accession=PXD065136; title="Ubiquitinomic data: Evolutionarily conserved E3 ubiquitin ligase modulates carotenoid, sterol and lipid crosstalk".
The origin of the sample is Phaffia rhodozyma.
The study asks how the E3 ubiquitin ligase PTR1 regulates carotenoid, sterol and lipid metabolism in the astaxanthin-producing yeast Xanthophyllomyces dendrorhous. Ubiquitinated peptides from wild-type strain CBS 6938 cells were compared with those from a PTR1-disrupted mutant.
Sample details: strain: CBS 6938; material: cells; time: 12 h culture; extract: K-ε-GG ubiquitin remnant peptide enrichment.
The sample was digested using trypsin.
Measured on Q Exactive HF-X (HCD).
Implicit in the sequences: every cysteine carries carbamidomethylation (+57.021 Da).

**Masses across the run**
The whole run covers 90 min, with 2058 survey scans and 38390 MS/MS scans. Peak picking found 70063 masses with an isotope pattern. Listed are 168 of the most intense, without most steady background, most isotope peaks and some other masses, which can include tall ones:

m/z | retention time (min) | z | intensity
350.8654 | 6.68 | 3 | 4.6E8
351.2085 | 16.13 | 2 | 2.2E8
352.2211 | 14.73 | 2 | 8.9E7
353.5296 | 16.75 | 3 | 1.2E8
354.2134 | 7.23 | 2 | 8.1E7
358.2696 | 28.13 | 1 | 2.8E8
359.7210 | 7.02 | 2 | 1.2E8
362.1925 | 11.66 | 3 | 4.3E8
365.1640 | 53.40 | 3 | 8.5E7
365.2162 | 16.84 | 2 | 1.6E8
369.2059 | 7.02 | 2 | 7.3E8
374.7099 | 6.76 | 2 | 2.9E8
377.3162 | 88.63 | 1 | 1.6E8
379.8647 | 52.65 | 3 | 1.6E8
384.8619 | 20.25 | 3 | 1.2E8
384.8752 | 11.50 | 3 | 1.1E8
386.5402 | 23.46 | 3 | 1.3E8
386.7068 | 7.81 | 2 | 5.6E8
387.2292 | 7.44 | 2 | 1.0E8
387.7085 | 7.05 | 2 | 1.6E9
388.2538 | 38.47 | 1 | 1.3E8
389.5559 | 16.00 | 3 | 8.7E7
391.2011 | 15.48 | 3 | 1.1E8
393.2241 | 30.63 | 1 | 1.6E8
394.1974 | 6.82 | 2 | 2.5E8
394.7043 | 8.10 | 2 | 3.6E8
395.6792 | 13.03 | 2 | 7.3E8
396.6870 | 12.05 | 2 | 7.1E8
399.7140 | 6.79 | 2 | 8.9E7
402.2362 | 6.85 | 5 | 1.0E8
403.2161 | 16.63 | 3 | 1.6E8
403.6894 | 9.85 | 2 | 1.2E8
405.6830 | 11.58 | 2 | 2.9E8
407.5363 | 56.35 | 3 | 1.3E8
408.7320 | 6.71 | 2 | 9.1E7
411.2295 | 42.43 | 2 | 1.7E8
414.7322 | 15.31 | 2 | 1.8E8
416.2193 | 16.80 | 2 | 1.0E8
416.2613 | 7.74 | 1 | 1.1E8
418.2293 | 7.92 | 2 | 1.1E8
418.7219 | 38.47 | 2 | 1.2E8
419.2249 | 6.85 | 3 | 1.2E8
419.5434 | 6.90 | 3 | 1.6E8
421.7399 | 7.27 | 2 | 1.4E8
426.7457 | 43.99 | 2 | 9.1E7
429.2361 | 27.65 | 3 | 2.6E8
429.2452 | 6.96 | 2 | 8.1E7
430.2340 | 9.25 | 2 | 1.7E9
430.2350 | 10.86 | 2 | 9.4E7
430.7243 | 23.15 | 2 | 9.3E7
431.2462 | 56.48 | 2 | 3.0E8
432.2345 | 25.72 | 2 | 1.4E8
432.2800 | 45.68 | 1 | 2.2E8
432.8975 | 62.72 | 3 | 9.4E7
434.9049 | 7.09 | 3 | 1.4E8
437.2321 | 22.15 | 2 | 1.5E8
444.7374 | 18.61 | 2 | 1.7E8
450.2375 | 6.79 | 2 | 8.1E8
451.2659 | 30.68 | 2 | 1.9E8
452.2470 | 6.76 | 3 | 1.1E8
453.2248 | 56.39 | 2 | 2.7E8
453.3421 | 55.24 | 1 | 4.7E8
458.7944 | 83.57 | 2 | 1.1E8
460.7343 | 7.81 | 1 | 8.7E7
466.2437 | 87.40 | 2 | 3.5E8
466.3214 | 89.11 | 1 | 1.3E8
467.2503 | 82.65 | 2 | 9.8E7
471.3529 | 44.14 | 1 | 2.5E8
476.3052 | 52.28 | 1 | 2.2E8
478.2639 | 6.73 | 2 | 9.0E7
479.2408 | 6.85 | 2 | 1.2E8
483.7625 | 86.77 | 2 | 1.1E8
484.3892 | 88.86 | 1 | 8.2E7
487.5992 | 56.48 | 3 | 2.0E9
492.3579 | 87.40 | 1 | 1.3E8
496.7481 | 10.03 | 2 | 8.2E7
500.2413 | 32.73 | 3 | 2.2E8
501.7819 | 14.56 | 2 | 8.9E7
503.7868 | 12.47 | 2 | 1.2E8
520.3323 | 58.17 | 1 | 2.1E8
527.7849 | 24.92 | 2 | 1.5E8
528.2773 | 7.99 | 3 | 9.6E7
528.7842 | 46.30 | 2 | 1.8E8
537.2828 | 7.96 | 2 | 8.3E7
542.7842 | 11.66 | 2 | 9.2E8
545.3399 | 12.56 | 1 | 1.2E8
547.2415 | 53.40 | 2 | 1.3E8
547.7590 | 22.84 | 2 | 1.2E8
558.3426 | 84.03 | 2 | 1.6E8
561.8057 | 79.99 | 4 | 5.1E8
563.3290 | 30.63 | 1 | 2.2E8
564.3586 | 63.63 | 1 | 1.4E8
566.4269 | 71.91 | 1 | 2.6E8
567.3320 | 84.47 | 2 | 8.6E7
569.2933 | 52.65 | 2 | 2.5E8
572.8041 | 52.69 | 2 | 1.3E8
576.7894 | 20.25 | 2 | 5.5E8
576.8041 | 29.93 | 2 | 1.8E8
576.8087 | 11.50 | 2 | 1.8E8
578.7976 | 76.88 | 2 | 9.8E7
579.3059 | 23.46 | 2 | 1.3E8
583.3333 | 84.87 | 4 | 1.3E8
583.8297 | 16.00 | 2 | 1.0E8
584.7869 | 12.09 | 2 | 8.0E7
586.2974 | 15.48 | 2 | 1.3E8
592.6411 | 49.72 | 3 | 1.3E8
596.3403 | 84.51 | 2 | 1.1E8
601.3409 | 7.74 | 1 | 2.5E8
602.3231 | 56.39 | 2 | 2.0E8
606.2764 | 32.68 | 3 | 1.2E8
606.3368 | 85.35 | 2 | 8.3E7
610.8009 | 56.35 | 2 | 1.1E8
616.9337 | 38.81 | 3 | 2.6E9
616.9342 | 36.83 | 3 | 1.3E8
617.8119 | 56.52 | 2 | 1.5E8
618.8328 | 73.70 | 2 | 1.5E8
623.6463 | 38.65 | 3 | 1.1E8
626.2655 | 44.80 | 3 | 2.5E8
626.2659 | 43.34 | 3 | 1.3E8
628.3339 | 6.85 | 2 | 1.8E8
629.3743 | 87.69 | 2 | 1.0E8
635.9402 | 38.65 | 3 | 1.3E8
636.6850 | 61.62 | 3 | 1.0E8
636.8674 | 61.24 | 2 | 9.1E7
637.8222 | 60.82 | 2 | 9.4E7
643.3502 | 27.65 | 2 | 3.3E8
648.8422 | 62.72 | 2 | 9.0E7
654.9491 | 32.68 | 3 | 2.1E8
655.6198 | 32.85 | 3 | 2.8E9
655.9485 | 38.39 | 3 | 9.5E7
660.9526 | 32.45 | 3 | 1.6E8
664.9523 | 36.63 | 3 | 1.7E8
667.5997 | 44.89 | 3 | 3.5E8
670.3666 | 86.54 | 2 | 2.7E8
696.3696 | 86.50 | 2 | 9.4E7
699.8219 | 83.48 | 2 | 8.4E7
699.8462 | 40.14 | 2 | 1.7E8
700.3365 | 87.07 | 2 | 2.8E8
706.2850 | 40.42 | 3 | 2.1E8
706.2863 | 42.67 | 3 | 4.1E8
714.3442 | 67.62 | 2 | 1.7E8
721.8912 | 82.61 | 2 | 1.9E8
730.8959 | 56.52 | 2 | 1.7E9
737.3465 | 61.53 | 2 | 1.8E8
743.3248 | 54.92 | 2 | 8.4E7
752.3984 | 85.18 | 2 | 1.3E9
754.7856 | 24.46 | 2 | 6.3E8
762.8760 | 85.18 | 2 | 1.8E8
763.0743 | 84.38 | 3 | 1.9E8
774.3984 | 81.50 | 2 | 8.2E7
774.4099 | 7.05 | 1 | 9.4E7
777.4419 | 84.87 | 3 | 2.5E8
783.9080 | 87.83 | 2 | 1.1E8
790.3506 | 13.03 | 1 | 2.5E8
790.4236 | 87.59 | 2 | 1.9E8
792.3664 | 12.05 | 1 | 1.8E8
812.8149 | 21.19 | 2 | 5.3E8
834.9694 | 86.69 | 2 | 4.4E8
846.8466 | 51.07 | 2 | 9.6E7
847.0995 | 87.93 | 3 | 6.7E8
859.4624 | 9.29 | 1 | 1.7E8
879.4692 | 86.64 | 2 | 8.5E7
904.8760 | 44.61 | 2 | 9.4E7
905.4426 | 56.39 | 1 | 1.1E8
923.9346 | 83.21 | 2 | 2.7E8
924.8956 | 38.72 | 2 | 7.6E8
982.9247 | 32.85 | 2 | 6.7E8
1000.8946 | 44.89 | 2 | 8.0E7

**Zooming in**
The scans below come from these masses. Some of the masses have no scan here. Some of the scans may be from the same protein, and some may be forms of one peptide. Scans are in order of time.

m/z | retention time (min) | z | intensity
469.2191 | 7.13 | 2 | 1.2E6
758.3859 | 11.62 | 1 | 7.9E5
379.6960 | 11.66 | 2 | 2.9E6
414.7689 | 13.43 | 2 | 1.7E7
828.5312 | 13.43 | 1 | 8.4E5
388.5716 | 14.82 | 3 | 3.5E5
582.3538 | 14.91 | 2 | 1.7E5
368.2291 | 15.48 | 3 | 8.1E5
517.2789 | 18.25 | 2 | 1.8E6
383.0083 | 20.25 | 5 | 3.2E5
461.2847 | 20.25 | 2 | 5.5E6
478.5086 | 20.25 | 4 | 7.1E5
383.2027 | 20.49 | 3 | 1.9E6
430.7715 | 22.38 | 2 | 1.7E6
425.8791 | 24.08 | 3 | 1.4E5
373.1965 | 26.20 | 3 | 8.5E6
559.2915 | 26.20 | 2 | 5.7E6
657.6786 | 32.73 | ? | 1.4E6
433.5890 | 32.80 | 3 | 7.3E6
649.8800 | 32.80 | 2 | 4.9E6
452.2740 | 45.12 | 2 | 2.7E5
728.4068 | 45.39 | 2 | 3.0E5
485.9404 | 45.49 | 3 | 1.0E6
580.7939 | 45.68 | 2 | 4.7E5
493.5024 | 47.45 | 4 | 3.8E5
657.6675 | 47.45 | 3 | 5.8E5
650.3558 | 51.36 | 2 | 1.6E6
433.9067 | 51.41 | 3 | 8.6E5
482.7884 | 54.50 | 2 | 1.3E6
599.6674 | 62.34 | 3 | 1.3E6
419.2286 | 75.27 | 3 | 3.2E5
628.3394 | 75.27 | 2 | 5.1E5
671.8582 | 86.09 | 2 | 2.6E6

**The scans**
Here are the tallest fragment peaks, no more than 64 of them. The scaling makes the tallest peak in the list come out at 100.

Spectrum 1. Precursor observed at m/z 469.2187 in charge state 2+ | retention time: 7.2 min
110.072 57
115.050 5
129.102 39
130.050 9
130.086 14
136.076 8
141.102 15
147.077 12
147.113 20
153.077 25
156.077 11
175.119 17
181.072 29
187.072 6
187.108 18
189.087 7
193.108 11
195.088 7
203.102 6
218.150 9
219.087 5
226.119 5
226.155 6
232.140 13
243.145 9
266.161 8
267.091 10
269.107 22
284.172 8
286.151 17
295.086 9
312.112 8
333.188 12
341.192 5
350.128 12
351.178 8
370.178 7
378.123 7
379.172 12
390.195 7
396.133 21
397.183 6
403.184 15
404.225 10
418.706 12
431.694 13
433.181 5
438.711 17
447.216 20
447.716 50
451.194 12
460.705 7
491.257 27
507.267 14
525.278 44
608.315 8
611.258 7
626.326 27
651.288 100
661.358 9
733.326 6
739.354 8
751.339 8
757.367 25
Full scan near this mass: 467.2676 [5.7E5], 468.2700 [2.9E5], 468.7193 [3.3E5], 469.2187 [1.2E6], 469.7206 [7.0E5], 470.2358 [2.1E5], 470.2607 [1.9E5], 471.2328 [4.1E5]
Hits: {"[+43.0058]-HMTPSGHK": 0.90}
Matched peaks:
110.072 immonium H
129.102 y1-H2O
130.086 y1-NH3
147.113 y1
153.077 a1
181.072 b1
266.161 y2-H2O
284.172 y2
312.112 b2
341.192 y3
370.178 y7-H2O++
379.172 int(PSGH)
460.705 parent-NH3++
507.267 y5-H2O
525.278 y5
608.315 y6-H2O
626.326 y6
739.354 y7-H2O
757.367 y7

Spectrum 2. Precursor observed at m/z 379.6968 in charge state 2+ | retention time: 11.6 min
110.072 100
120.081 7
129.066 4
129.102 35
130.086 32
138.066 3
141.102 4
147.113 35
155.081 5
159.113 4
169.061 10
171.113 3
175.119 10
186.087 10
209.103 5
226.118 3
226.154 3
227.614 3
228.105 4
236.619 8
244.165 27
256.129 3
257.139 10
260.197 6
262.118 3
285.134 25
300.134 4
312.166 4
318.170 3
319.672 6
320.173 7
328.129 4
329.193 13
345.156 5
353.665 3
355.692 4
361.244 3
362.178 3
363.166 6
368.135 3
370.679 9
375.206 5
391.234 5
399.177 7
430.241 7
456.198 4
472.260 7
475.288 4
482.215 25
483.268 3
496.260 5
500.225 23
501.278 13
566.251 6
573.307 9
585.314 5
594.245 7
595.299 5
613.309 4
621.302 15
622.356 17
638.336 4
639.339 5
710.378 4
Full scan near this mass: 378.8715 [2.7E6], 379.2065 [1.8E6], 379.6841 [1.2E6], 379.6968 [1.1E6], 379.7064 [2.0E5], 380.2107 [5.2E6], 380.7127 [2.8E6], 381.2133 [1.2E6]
Hits: {"GQTPMPK": 0.99}
Matched peaks:
129.102 y1-H2O
130.086 y1-NH3
147.113 y1
169.061 b2-NH3
186.087 b2
226.154 y2-H2O
244.165 y2
375.206 y3
472.260 y4
573.307 y5

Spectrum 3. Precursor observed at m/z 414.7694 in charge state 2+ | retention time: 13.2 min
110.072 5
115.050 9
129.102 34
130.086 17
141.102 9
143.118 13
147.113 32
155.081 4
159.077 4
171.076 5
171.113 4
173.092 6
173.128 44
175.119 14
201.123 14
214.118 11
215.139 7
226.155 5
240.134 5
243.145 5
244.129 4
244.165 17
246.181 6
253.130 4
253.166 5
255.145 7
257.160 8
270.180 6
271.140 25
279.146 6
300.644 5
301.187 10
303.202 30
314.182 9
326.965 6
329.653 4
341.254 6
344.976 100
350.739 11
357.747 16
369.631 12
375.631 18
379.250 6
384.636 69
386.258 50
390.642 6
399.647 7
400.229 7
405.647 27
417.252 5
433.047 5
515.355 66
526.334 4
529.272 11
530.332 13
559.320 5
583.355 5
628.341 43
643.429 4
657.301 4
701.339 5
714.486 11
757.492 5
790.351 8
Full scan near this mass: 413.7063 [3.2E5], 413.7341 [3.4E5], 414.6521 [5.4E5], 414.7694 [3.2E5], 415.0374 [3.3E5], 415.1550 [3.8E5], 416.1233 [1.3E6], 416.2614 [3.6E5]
Hits: {"AK[+114.0429]VLGVK": 0.99}
Matched peaks:
129.102 y1-H2O
130.086 y1-NH3
147.113 y1
246.181 y2
303.202 y3
314.182 b2
379.250 y6++
515.355 y5
526.334 b4
583.355 b5
757.492 y6

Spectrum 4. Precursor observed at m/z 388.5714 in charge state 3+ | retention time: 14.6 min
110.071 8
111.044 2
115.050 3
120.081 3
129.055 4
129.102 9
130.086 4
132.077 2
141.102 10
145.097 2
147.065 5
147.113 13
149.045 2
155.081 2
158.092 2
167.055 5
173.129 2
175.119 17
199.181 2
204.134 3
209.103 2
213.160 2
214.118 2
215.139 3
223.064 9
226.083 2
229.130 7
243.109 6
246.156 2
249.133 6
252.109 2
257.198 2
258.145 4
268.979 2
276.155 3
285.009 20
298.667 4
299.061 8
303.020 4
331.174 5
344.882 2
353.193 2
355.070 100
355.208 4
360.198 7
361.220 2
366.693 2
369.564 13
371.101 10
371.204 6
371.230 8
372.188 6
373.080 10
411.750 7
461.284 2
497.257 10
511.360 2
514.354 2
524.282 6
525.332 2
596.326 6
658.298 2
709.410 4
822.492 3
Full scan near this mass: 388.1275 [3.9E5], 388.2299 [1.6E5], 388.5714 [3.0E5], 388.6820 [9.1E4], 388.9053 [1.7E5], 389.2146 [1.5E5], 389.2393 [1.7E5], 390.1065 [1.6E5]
Hits: {"K[+114.0429]VLLVHNAR": 0.99}
Matched peaks:
110.071 immonium H
158.092 y1-NH3
175.119 y1
229.130 y2-NH3
246.156 y2
249.133 y4++
298.667 y5++
355.208 y6++
360.198 y3
411.750 y7++
461.284 y8++
497.257 y4
596.326 y5
709.410 y6
822.492 y7

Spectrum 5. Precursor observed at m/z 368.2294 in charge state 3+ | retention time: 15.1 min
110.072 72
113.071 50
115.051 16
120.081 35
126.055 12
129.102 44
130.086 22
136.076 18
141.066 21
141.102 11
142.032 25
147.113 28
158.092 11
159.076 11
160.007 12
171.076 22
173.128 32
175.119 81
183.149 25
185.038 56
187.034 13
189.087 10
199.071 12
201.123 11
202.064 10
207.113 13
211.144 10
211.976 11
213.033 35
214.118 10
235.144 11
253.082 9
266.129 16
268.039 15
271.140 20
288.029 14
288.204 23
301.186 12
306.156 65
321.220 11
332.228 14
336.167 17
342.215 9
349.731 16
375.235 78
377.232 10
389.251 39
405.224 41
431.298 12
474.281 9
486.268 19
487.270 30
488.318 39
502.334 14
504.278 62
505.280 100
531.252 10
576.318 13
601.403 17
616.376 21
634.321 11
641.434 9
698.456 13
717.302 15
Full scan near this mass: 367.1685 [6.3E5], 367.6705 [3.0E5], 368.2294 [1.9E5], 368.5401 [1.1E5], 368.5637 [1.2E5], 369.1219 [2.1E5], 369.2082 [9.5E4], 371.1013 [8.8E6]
Hits: {"PAHVPIVK[+114.0429]K": 0.99}
Matched peaks:
110.072 immonium H
129.102 y1-H2O
130.086 y1-NH3
141.102 a2
147.113 y1
306.156 b3
349.731 y5++
377.232 a4
389.251 y2
405.224 b4
488.318 y3
601.403 y4
698.456 y5

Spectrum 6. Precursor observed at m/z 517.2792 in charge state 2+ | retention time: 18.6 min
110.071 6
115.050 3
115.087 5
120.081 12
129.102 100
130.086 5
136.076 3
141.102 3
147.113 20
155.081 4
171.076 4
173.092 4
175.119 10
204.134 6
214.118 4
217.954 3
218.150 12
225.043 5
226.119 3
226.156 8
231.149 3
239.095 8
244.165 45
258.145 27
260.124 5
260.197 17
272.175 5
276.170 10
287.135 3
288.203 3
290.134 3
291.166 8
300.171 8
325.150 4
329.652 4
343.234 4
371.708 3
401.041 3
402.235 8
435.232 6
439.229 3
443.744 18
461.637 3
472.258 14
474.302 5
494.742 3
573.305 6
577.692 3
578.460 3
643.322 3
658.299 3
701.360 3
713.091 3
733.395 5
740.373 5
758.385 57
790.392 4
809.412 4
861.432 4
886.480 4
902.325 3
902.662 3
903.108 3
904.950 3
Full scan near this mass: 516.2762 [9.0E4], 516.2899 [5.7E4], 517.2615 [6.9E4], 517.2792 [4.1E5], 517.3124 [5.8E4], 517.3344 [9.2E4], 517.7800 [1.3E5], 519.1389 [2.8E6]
Against scan 2, the neutral mass is about 275.16 Da heavier. The peaks in common include that scan's y1, y2, y4 and y5.
Hits: {"FKGQTPMPK": 0.99}
Matched peaks:
120.081 immonium F
129.102 y1-H2O
130.086 y1-NH3
147.113 y1
226.156 y2-H2O
244.165 y2
276.170 b2
287.135 int(GQT)
435.232 y8-NH3++
443.744 y8++
472.258 y4
573.305 y5
701.360 y6
740.373 y7-H2O
758.385 y7
790.392 b7
886.480 y8

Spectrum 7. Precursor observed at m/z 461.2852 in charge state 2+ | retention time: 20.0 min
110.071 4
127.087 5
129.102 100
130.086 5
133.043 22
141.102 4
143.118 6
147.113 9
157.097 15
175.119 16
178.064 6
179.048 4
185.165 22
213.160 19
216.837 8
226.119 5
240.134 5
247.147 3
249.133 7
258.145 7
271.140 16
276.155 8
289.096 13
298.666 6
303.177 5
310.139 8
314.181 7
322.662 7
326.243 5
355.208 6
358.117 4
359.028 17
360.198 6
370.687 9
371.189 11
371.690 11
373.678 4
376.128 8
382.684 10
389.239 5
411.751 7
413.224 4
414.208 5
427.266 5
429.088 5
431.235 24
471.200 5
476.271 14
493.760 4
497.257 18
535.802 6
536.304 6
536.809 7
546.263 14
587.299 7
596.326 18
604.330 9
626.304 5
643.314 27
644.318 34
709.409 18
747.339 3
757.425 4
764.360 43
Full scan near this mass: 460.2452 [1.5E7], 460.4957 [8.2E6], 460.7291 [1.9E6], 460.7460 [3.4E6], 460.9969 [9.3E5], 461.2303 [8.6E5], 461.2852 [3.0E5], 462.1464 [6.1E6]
Relative to scan 4, this peptide measures about 242.14 Da lighter. The peaks in common include that scan's y3, y4, y4++, y5, y5++, y6, y6++ and y7++.
Hits: {"VLLVHNAR": 0.99}
Matched peaks:
110.071 immonium H
175.119 y1
185.165 a2
213.160 b2
249.133 y4++
298.666 y5++
326.243 b3
355.208 y6++
360.198 y3
411.751 y7++
497.257 y4
596.326 y5
709.409 y6

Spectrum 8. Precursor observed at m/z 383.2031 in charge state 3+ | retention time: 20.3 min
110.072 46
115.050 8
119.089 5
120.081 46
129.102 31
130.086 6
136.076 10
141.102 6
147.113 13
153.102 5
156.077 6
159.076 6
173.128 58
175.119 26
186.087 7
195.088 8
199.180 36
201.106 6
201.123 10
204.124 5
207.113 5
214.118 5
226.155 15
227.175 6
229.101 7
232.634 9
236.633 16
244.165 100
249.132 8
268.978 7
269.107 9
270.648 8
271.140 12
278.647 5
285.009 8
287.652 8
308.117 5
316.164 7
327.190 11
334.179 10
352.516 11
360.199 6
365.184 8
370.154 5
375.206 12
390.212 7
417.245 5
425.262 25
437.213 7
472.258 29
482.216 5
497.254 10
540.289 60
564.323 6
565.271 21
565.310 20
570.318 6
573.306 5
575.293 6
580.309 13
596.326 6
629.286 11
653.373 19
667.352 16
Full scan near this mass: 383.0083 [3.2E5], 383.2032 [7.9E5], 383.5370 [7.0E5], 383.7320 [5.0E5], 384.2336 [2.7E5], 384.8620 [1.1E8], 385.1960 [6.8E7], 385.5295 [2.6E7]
Relative to scan 6, the neutral mass is about 114.04 Da heavier. Shared peaks include scan 6's y1, y2, y4 and y5. Shifted by that mass: that scan's b2 to 390.212.
Hits: {"FK[+114.0429]GQTPMPK": 0.99}
Matched peaks:
120.081 immonium F
129.102 y1-H2O
130.086 y1-NH3
147.113 y1
226.155 y2-H2O
236.633 y4++
244.165 y2
334.179 y8+++
375.206 y3
390.212 b2
472.258 y4
573.306 y5
575.293 b4

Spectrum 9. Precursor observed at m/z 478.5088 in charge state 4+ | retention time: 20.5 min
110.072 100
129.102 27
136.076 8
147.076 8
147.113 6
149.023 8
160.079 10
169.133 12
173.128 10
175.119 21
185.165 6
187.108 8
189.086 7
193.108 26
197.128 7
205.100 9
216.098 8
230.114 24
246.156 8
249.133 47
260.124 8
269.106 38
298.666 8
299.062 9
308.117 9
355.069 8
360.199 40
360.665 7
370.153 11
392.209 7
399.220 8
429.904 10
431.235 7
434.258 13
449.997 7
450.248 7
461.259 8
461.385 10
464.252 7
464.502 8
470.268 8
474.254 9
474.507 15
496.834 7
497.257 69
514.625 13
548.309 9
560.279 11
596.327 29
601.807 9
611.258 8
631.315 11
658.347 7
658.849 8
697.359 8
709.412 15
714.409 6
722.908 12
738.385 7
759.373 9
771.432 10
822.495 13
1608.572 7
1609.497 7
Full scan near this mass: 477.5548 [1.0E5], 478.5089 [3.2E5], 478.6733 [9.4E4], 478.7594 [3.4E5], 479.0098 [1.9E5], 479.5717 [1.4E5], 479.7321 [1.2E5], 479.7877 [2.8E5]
Compared with scan 4, this peptide measures about 747.31 Da heavier. Shared peaks include scan 4's y2, y3, y4, y4++, y5, y5++, y6 and y7.
Hits: {"HMTPSGHK[+114.0429]VLLVHNAR": 0.99}
Matched peaks:
110.072 immonium H
175.119 y1
246.156 y2
249.133 y4++
269.106 b2
298.666 y5++
360.199 y3
370.153 b3
434.258 y10+++
474.254 parent-NH3++++
474.507 parent-NH3++++ iso1
497.257 y4
514.625 y13+++
548.309 y14+++
596.327 y5
601.807 b10++
611.258 b6
658.347 b11++
658.849 b11++ iso1
709.412 y6
722.908 y12++
771.432 y13++
822.495 y7

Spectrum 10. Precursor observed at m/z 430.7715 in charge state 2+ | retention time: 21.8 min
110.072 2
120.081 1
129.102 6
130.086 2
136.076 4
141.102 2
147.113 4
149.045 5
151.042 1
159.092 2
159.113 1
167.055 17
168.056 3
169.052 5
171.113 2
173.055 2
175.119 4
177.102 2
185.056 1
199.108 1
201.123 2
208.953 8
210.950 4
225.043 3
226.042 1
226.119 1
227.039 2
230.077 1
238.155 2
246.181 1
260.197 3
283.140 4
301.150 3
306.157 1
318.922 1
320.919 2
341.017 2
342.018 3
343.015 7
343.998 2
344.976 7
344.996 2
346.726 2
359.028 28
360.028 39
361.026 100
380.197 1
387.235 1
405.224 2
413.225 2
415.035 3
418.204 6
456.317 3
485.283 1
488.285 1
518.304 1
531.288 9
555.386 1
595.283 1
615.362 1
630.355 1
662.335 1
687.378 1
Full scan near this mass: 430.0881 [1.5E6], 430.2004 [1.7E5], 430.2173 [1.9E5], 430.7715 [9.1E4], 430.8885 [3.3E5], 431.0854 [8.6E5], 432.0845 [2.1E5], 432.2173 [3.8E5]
Relative to scan 5, the neutral mass is about 242.14 Da lighter. Recurring here: scan 5's b3, b4 and y1. Shifted by that mass: scan 5's y3 to 246.181 (y2 here), y5 to 456.317 (y4 here).
Hits: {"PAHVPIVK": 0.90}
Matched peaks:
110.072 immonium H
129.102 y1-H2O
130.086 y1-NH3
141.102 a2
147.113 y1
246.181 y2
306.157 b3
346.726 y6++
405.224 b4
456.317 y4
555.386 y5
615.362 b6

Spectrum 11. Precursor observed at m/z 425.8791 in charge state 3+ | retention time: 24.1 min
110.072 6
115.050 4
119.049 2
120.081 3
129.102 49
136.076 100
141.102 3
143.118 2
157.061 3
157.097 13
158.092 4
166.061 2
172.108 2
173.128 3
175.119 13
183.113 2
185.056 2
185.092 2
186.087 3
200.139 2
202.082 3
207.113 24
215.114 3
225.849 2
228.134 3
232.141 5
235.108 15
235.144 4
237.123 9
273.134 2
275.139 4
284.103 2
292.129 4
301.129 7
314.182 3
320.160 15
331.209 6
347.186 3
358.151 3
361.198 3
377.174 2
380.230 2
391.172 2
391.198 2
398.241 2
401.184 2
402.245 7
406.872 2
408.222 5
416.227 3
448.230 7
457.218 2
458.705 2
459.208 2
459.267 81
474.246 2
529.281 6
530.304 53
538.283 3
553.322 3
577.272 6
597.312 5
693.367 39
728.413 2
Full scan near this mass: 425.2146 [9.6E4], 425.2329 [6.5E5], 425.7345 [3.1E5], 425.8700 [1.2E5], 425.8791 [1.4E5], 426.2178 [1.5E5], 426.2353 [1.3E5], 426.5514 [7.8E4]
Hits: {"YHGVK[+114.0429]ESWR": 0.99}
Matched peaks:
110.072 immonium H
136.076 immonium Y
158.092 y1-NH3
175.119 y1
273.134 a2
301.129 b2
358.151 b3
361.198 y2
448.230 y3
457.218 b4
577.272 y4

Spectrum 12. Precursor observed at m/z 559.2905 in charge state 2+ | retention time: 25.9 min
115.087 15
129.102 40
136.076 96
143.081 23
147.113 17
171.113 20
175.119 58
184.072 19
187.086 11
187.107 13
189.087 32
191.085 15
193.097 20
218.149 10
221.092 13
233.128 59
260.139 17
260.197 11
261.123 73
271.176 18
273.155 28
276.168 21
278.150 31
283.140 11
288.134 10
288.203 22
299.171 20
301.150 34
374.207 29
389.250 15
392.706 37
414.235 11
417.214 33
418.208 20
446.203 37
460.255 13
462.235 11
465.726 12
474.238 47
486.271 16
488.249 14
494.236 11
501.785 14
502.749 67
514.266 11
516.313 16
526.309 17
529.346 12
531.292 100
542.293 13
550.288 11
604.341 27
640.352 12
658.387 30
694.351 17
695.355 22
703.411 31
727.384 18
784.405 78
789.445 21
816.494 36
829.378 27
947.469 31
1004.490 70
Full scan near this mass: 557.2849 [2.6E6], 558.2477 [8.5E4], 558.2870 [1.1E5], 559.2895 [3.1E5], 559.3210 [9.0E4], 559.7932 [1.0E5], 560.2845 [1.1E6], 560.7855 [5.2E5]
Hits: {"IGYGSNHLTR": 0.99}
Matched peaks:
136.076 immonium Y
171.113 b2
175.119 y1
276.168 y2
389.250 y3
392.706 y7++
465.726 y8-NH3++
474.238 y8++
494.236 y9-NH3++
502.749 y9++
526.309 y4
550.288 parent-H2O++
640.352 y5
727.384 y6
784.405 y7
947.469 y8
1004.490 y9

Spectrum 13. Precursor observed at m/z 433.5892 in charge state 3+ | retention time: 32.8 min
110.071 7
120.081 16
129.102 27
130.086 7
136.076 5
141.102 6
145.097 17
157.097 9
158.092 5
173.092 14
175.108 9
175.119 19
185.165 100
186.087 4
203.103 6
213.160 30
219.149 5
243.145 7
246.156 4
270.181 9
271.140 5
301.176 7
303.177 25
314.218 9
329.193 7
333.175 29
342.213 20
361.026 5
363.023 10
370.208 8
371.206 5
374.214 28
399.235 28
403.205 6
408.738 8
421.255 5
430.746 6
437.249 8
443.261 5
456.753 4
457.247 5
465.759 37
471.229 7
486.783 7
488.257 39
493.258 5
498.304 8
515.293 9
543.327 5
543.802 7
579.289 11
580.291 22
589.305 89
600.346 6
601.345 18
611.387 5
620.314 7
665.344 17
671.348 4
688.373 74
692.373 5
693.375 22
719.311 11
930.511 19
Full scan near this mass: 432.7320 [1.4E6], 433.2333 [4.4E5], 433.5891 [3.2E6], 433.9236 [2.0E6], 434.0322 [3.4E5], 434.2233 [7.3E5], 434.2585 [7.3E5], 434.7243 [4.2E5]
Hits: {"VLGVK[+114.0429]VTNAGAR": 0.99}
Matched peaks:
129.102 int(GV-CO)
157.097 int(GV)
158.092 y1-NH3
175.119 y1
185.165 a2
186.087 int(NA)
213.160 b2
246.156 y2
270.181 b3
303.177 y3
314.218 int(VK[+114.0429]-CO)
342.213 int(VK[+114.0429])
374.214 y4
399.235 int(GVK[+114.0429])
443.261 int(K[+114.0429]VT)
456.753 y8-H2O++
457.247 y8-NH3++
465.759 y8++
471.229 y5-NH3
488.257 y5
498.304 int(GVK[+114.0429]V)
515.293 y9++
543.802 y10++
589.305 y6
600.346 y11++
611.387 b5
671.348 y7-NH3
688.373 y7
930.511 y8

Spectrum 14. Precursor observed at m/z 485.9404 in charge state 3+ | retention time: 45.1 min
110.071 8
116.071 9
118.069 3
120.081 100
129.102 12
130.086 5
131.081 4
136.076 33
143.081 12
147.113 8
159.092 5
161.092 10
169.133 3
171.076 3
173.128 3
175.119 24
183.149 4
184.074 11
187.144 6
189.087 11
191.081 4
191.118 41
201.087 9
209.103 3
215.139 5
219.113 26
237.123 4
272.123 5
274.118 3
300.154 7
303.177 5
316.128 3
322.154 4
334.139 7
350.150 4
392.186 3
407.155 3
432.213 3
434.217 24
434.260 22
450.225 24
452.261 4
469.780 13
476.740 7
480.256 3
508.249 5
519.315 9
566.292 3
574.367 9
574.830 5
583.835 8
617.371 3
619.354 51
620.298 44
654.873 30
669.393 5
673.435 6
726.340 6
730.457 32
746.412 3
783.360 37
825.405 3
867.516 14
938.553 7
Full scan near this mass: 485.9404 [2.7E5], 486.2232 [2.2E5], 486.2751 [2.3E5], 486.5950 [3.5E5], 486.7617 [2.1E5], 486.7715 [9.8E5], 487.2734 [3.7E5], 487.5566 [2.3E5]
Hits: {"FAAEVAHGVSALKR": 0.99}
Matched peaks:
110.071 immonium H
120.081 immonium F
143.081 int(AA)
175.119 y1
191.118 a2
201.087 int(AE)
209.103 int(AH)
219.113 b2
272.123 int(AAE)
300.154 int(AEV)
434.260 y8++
469.780 y9++
519.315 y10++
574.367 y5
574.830 y11-H2O++
583.835 y11++
619.354 y12++
654.873 y13++
673.435 y6
730.457 y7
867.516 y8
938.553 y9

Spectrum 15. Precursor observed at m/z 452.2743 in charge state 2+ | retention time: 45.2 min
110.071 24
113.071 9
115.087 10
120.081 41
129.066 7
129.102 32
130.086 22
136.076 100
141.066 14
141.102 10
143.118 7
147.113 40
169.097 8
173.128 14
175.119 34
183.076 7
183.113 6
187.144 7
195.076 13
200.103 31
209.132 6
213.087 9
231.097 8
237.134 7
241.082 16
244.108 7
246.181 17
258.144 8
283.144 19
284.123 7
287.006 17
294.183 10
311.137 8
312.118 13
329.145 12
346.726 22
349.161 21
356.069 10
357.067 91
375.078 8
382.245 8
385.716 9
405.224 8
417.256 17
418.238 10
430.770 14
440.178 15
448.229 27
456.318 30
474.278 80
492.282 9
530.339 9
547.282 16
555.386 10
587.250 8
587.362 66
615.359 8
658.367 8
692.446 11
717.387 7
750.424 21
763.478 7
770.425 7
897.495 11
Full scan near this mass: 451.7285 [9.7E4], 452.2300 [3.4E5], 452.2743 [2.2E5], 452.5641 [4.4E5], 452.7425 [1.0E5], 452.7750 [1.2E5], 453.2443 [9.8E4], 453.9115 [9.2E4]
Against scan 10, the neutral mass is about 43.01 Da heavier. The peaks in common include that scan's y1, y2, y4, y5 and y6++. Shifted by that mass: scan 10's b3 to 349.161, b4 to 448.229, b6 to 658.367.
Hits: {"[+43.0058]-PAHVPIVK": 0.85, "none of these": 0.15}
Matched peaks:
110.071 immonium H
113.071 a1
129.102 y1-H2O
130.086 y1-NH3
141.066 b1
147.113 y1
246.181 y2
346.726 y6++
349.161 b3
382.245 y7++
405.224 int(AHVP)
448.229 b4
456.318 y4
555.386 y5
658.367 b6
692.446 y6
763.478 y7

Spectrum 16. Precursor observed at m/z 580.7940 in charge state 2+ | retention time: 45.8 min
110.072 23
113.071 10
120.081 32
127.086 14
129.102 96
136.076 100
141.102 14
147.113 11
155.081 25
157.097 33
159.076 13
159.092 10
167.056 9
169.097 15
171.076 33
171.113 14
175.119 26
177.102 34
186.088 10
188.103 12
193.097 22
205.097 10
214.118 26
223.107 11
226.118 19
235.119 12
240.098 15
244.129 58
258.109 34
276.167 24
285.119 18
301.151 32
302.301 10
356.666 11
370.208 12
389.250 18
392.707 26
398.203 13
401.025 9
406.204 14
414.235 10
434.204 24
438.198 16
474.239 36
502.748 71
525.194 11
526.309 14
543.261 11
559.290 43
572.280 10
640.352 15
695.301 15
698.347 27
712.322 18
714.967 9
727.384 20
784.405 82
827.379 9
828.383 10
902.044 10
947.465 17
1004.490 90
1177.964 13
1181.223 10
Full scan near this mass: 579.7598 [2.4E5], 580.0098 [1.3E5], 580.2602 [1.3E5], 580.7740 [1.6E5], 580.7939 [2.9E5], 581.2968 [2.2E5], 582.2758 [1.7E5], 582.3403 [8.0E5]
Against scan 12, the neutral mass is about 43.01 Da heavier. The peaks in common include scan 12's y5, y6, y7, y7++, y8, y8++, y9 and y9++. Moved by the same mass: scan 12's b2 to 214.118.
Hits: {"[+43.0058]-IGYGSNHLTR": 0.90}
Matched peaks:
110.072 immonium H
129.102 a1
136.076 immonium Y
157.097 b1
175.119 y1
214.118 b2
276.167 y2
389.250 y3
392.707 y7++
434.204 b4
474.239 y8++
502.748 y9++
526.309 y4
572.280 parent-NH3++
640.352 y5
727.384 y6
784.405 y7
947.465 y8
1004.490 y9

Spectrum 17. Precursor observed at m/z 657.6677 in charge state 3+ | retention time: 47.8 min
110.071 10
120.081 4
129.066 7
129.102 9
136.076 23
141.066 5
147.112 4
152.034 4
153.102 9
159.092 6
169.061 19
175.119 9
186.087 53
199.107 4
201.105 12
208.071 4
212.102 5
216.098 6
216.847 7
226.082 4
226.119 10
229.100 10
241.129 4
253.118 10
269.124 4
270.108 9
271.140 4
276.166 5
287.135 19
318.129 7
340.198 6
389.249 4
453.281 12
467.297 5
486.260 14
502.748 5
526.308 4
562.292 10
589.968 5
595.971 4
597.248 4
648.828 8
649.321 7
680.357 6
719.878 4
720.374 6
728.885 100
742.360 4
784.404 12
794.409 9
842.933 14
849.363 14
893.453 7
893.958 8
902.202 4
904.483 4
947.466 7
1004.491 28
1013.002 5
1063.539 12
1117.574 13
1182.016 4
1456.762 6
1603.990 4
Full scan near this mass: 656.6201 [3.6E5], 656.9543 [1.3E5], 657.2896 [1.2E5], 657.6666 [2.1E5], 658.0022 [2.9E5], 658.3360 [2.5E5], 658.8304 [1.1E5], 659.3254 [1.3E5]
Compared with scan 12, this peptide measures about 853.41 Da heavier. Recurring here: that scan's y1, y2, y3, y4, y7, y8, y9 and y9++.
Hits: {"GQTPMPK[+114.0429]IGYGSNHLTR": 0.99}
Matched peaks:
110.071 immonium H
136.076 immonium Y
169.061 b2-NH3
175.119 y1
186.087 b2
199.107 int(TP)
201.105 int(PM-CO)
229.100 int(PM)
269.124 b3-H2O
270.108 b3-NH3
276.166 y2
287.135 b3
340.198 int(PK[+114.0429])
389.249 y3
453.281 int(PK[+114.0429]I)
502.748 y9++
526.308 y4
562.292 y14+++
595.971 y15+++
680.357 y11++
719.878 y12-H2O++
720.374 y12-NH3++
728.885 y12++
784.404 y7
794.409 y13++
842.933 y14++
893.453 y15++
893.958 y15++ iso1
947.466 y8
1004.491 y9
1117.574 y10
1456.762 y12

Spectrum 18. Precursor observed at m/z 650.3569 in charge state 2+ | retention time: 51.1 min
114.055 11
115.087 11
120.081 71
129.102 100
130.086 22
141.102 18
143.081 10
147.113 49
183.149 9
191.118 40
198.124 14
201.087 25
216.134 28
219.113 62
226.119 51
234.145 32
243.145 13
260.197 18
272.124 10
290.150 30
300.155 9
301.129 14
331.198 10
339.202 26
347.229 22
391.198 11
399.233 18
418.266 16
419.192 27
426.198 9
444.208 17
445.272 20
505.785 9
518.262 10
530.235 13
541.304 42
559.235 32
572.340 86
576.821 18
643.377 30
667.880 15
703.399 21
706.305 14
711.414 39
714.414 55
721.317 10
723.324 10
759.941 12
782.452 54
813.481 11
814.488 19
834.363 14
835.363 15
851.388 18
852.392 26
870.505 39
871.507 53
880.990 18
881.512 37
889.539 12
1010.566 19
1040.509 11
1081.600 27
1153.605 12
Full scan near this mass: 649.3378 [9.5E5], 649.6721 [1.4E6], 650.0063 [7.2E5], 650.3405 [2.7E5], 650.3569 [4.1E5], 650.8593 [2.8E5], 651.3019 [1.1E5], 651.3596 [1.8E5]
Against scan 14, this peptide measures about 156.10 Da lighter. Recurring here: that scan's b2. Shifted by that mass, divided by the ion's charge: scan 14's y5 to 418.266 (y4 here), y8 to 711.414 (y7 here), y9 to 782.452 (y8 here), y11++ to 505.785 (y10++ here), y12++ to 541.304 (y11++ here).
Hits: {"FAAEVAHGVSALK": 0.99}
Matched peaks:
120.081 immonium F
129.102 y1-H2O
130.086 y1-NH3
147.113 y1
191.118 a2
219.113 b2
260.197 y2
272.124 int(AAE)
290.150 b3
300.155 int(AEV)
391.198 a4
418.266 y4
419.192 b4
505.785 y10++
518.262 b5
541.304 y11++
576.821 y12++
711.414 y7
782.452 y8
881.512 y9
1010.566 y10
1040.509 b11
1081.600 y11
1153.605 b12

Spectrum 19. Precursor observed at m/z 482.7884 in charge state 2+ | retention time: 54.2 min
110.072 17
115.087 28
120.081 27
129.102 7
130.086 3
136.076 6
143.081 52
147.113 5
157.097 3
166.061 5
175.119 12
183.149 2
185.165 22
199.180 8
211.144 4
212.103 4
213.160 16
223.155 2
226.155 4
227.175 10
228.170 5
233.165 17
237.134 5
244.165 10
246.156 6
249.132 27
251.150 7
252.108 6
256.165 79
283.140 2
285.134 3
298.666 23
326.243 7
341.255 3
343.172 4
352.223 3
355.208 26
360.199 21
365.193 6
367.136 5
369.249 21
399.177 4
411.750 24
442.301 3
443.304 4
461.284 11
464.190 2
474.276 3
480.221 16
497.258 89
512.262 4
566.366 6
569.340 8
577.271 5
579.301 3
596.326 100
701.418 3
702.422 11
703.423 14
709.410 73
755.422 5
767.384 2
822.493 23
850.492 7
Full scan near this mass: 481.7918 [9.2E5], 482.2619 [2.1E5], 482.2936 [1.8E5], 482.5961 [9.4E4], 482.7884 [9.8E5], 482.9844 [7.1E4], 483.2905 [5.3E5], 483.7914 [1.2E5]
Against scan 7, this peptide measures about 43.01 Da heavier. The peaks in common include scan 7's y3, y4, y4++, y5, y5++, y6, y6++ and y7++. Shifted by that mass: scan 7's b2 to 256.165, b3 to 369.249.
Hits: {"[+43.0058]-VLLVHNAR": 0.90}
Matched peaks:
110.072 immonium H
115.087 a1
143.081 b1
175.119 y1
185.165 int(LV-CO)
199.180 int(LL-CO)
213.160 int(LV)
227.175 int(LL)
228.170 a2
237.134 int(VH)
246.156 y2
249.132 y4++
252.108 int(HN)
256.165 b2
298.666 y5++
326.243 int(LLV)
341.255 a3
343.172 y3-NH3
355.208 y6++
360.199 y3
369.249 b3
411.750 y7++
474.276 parent-NH3++
497.258 y4
579.301 y5-NH3
596.326 y5
709.410 y6
822.493 y7

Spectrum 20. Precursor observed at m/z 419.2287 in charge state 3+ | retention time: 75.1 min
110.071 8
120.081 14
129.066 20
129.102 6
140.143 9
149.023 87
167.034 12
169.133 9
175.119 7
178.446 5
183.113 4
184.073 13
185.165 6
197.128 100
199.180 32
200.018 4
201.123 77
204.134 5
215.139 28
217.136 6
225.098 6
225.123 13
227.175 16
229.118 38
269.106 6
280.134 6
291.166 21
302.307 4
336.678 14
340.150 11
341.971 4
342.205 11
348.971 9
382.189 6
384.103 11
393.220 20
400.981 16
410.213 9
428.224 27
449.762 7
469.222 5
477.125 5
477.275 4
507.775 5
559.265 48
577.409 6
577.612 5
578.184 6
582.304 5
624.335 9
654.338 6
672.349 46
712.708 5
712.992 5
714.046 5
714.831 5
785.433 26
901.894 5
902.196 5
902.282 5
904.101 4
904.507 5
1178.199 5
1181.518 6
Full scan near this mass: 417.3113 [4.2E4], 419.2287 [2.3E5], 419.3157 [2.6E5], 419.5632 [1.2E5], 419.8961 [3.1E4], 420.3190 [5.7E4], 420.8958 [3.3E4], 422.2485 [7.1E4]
Hits: {"EIDLLLMHSGK": 0.99}
Matched peaks:
110.071 immonium H
129.102 y1-H2O
204.134 y2
215.139 a2
225.123 b2-H2O
280.134 y5++
291.166 y3
336.678 y6++
340.150 b3-H2O
342.205 int(IDL)
382.189 int(LMH)
393.220 y7++
410.213 y4-H2O
428.224 y4
449.762 y8++
469.222 int(LMHS)
559.265 y5
654.338 y6-H2O
672.349 y6
785.433 y7

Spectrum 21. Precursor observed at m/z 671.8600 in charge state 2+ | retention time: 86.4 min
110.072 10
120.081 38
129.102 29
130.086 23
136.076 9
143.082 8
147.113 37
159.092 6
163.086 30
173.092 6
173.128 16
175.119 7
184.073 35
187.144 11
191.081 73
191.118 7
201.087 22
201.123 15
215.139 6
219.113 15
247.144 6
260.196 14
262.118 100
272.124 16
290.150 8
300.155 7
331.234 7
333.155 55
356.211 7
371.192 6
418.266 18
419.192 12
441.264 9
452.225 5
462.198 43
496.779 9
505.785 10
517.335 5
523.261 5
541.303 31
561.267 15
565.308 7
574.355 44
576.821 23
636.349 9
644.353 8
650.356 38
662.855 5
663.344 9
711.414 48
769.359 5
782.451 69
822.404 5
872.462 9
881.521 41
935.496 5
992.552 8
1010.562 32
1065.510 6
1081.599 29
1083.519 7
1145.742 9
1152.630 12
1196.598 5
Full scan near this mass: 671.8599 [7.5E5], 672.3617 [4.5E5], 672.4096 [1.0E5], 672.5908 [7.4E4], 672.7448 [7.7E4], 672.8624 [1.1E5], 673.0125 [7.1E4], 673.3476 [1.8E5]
Relative to scan 18, this peptide measures about 43.01 Da heavier. Shared peaks include that scan's y7, y8, y9, y10, y10++, y11, y11++ and y12++. Moved by the same mass: that scan's b2 to 262.118, b3 to 333.155, b4 to 462.198, b5 to 561.267, b11 to 1083.519.
Hits: {"[+43.0058]-FAAEVAHGVSALK": 0.90}
Matched peaks:
110.072 immonium H
120.081 immonium F
129.102 y1-H2O
130.086 y1-NH3
143.082 int(AA)
147.113 y1
163.086 a1
173.092 int(AE-CO)
191.081 b1
201.087 int(AE)
260.196 y2
262.118 b2
272.124 int(AAE)
300.155 int(AEV)
331.234 y3
333.155 b3
356.211 y7++
371.192 int(AAEV)
418.266 y4
441.264 y9++
462.198 b4
496.779 y10-H2O++
505.785 y10++
517.335 y5
541.303 y11++
561.267 b5
574.355 y6
576.821 y12++
662.855 parent-H2O++
663.344 parent-NH3++
711.414 y7
769.359 b7
782.451 y8
881.521 y9
992.552 y10-H2O
1010.562 y10
1065.510 b11-H2O
1081.599 y11
1083.519 b11
1152.630 y12
1196.598 b12

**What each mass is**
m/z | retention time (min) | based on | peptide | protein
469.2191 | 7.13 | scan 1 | [+43.0058]-HMTPSGHK | 60s ribosomal protein l32 (A0A0F7SUB6)
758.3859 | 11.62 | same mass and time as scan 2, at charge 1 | GQTPMPK | 60s ribosomal protein l32 (A0A0F7SUB6)
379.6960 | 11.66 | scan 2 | GQTPMPK | 60s ribosomal protein l32 (A0A0F7SUB6)
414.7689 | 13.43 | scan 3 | AK[+114.0429]VLGVK | 60s ribosomal protein l32 (A0A0F7SUB6)
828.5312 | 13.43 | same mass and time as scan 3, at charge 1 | AK[+114.0429]VLGVK | 60s ribosomal protein l32 (A0A0F7SUB6)
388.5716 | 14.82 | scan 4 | K[+114.0429]VLLVHNAR | 60s ribosomal protein l32 (A0A0F7SUB6)
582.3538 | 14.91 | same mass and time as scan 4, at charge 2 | K[+114.0429]VLLVHNAR | 60s ribosomal protein l32 (A0A0F7SUB6)
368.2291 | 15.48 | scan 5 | PAHVPIVK[+114.0429]K | 60s ribosomal protein l32 (A0A0F7SUB6)
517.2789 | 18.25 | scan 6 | FKGQTPMPK | 60s ribosomal protein l32 (A0A0F7SUB6)
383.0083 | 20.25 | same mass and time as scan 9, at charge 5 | HMTPSGHK[+114.0429]VLLVHNAR | 60s ribosomal protein l32 (A0A0F7SUB6)
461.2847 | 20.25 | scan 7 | VLLVHNAR | 60s ribosomal protein l32 (A0A0F7SUB6)
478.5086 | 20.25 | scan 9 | HMTPSGHK[+114.0429]VLLVHNAR | 60s ribosomal protein l32 (A0A0F7SUB6)
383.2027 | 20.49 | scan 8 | FK[+114.0429]GQTPMPK | 60s ribosomal protein l32 (A0A0F7SUB6)
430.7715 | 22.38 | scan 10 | PAHVPIVK | 60s ribosomal protein l32 (A0A0F7SUB6)
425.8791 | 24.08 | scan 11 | YHGVK[+114.0429]ESWR | 60s ribosomal protein l32 (A0A0F7SUB6)
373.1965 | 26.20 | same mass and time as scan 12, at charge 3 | IGYGSNHLTR | 60s ribosomal protein l32 (A0A0F7SUB6)
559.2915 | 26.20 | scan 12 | IGYGSNHLTR | 60s ribosomal protein l32 (A0A0F7SUB6)
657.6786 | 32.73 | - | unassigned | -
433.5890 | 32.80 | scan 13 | VLGVK[+114.0429]VTNAGAR | 60s ribosomal protein l32 (A0A0F7SUB6)
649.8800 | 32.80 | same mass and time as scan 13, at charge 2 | VLGVK[+114.0429]VTNAGAR | 60s ribosomal protein l32 (A0A0F7SUB6)
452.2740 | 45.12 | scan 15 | [+43.0058]-PAHVPIVK | 60s ribosomal protein l32 (A0A0F7SUB6)
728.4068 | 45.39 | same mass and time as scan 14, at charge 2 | FAAEVAHGVSALKR | 60s ribosomal protein l32 (A0A0F7SUB6)
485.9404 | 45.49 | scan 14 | FAAEVAHGVSALKR | 60s ribosomal protein l32 (A0A0F7SUB6)
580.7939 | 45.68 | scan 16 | [+43.0058]-IGYGSNHLTR | 60s ribosomal protein l32 (A0A0F7SUB6)
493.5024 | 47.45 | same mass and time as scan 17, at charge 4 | GQTPMPK[+114.0429]IGYGSNHLTR | 60s ribosomal protein l32 (A0A0F7SUB6)
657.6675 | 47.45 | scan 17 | GQTPMPK[+114.0429]IGYGSNHLTR | 60s ribosomal protein l32 (A0A0F7SUB6)
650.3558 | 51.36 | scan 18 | FAAEVAHGVSALK | 60s ribosomal protein l32 (A0A0F7SUB6)
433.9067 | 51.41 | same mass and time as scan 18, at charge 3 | FAAEVAHGVSALK | 60s ribosomal protein l32 (A0A0F7SUB6)
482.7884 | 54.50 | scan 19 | [+43.0058]-VLLVHNAR | 60s ribosomal protein l32 (A0A0F7SUB6)
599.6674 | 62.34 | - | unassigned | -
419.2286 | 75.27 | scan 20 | EIDLLLMHSGK | 60s ribosomal protein l32 (A0A0F7SUB6)
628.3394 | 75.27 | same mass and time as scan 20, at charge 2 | EIDLLLMHSGK | 60s ribosomal protein l32 (A0A0F7SUB6)
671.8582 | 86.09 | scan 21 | [+43.0058]-FAAEVAHGVSALK | 60s ribosomal protein l32 (A0A0F7SUB6)

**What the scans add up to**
- Scans 1, 2, 3, 4, 5, 6, 7, 8, 9, 10, 11, 12, 13, 14, 15, 16, 17, 18, 19, 20 and 21: 16 peptides of 60s ribosomal protein l32 (A0A0F7SUB6, Phaffia rhodozyma). These scans cover residues 2-10, 23-31, 44-103 and 110-123 of its 128 residues.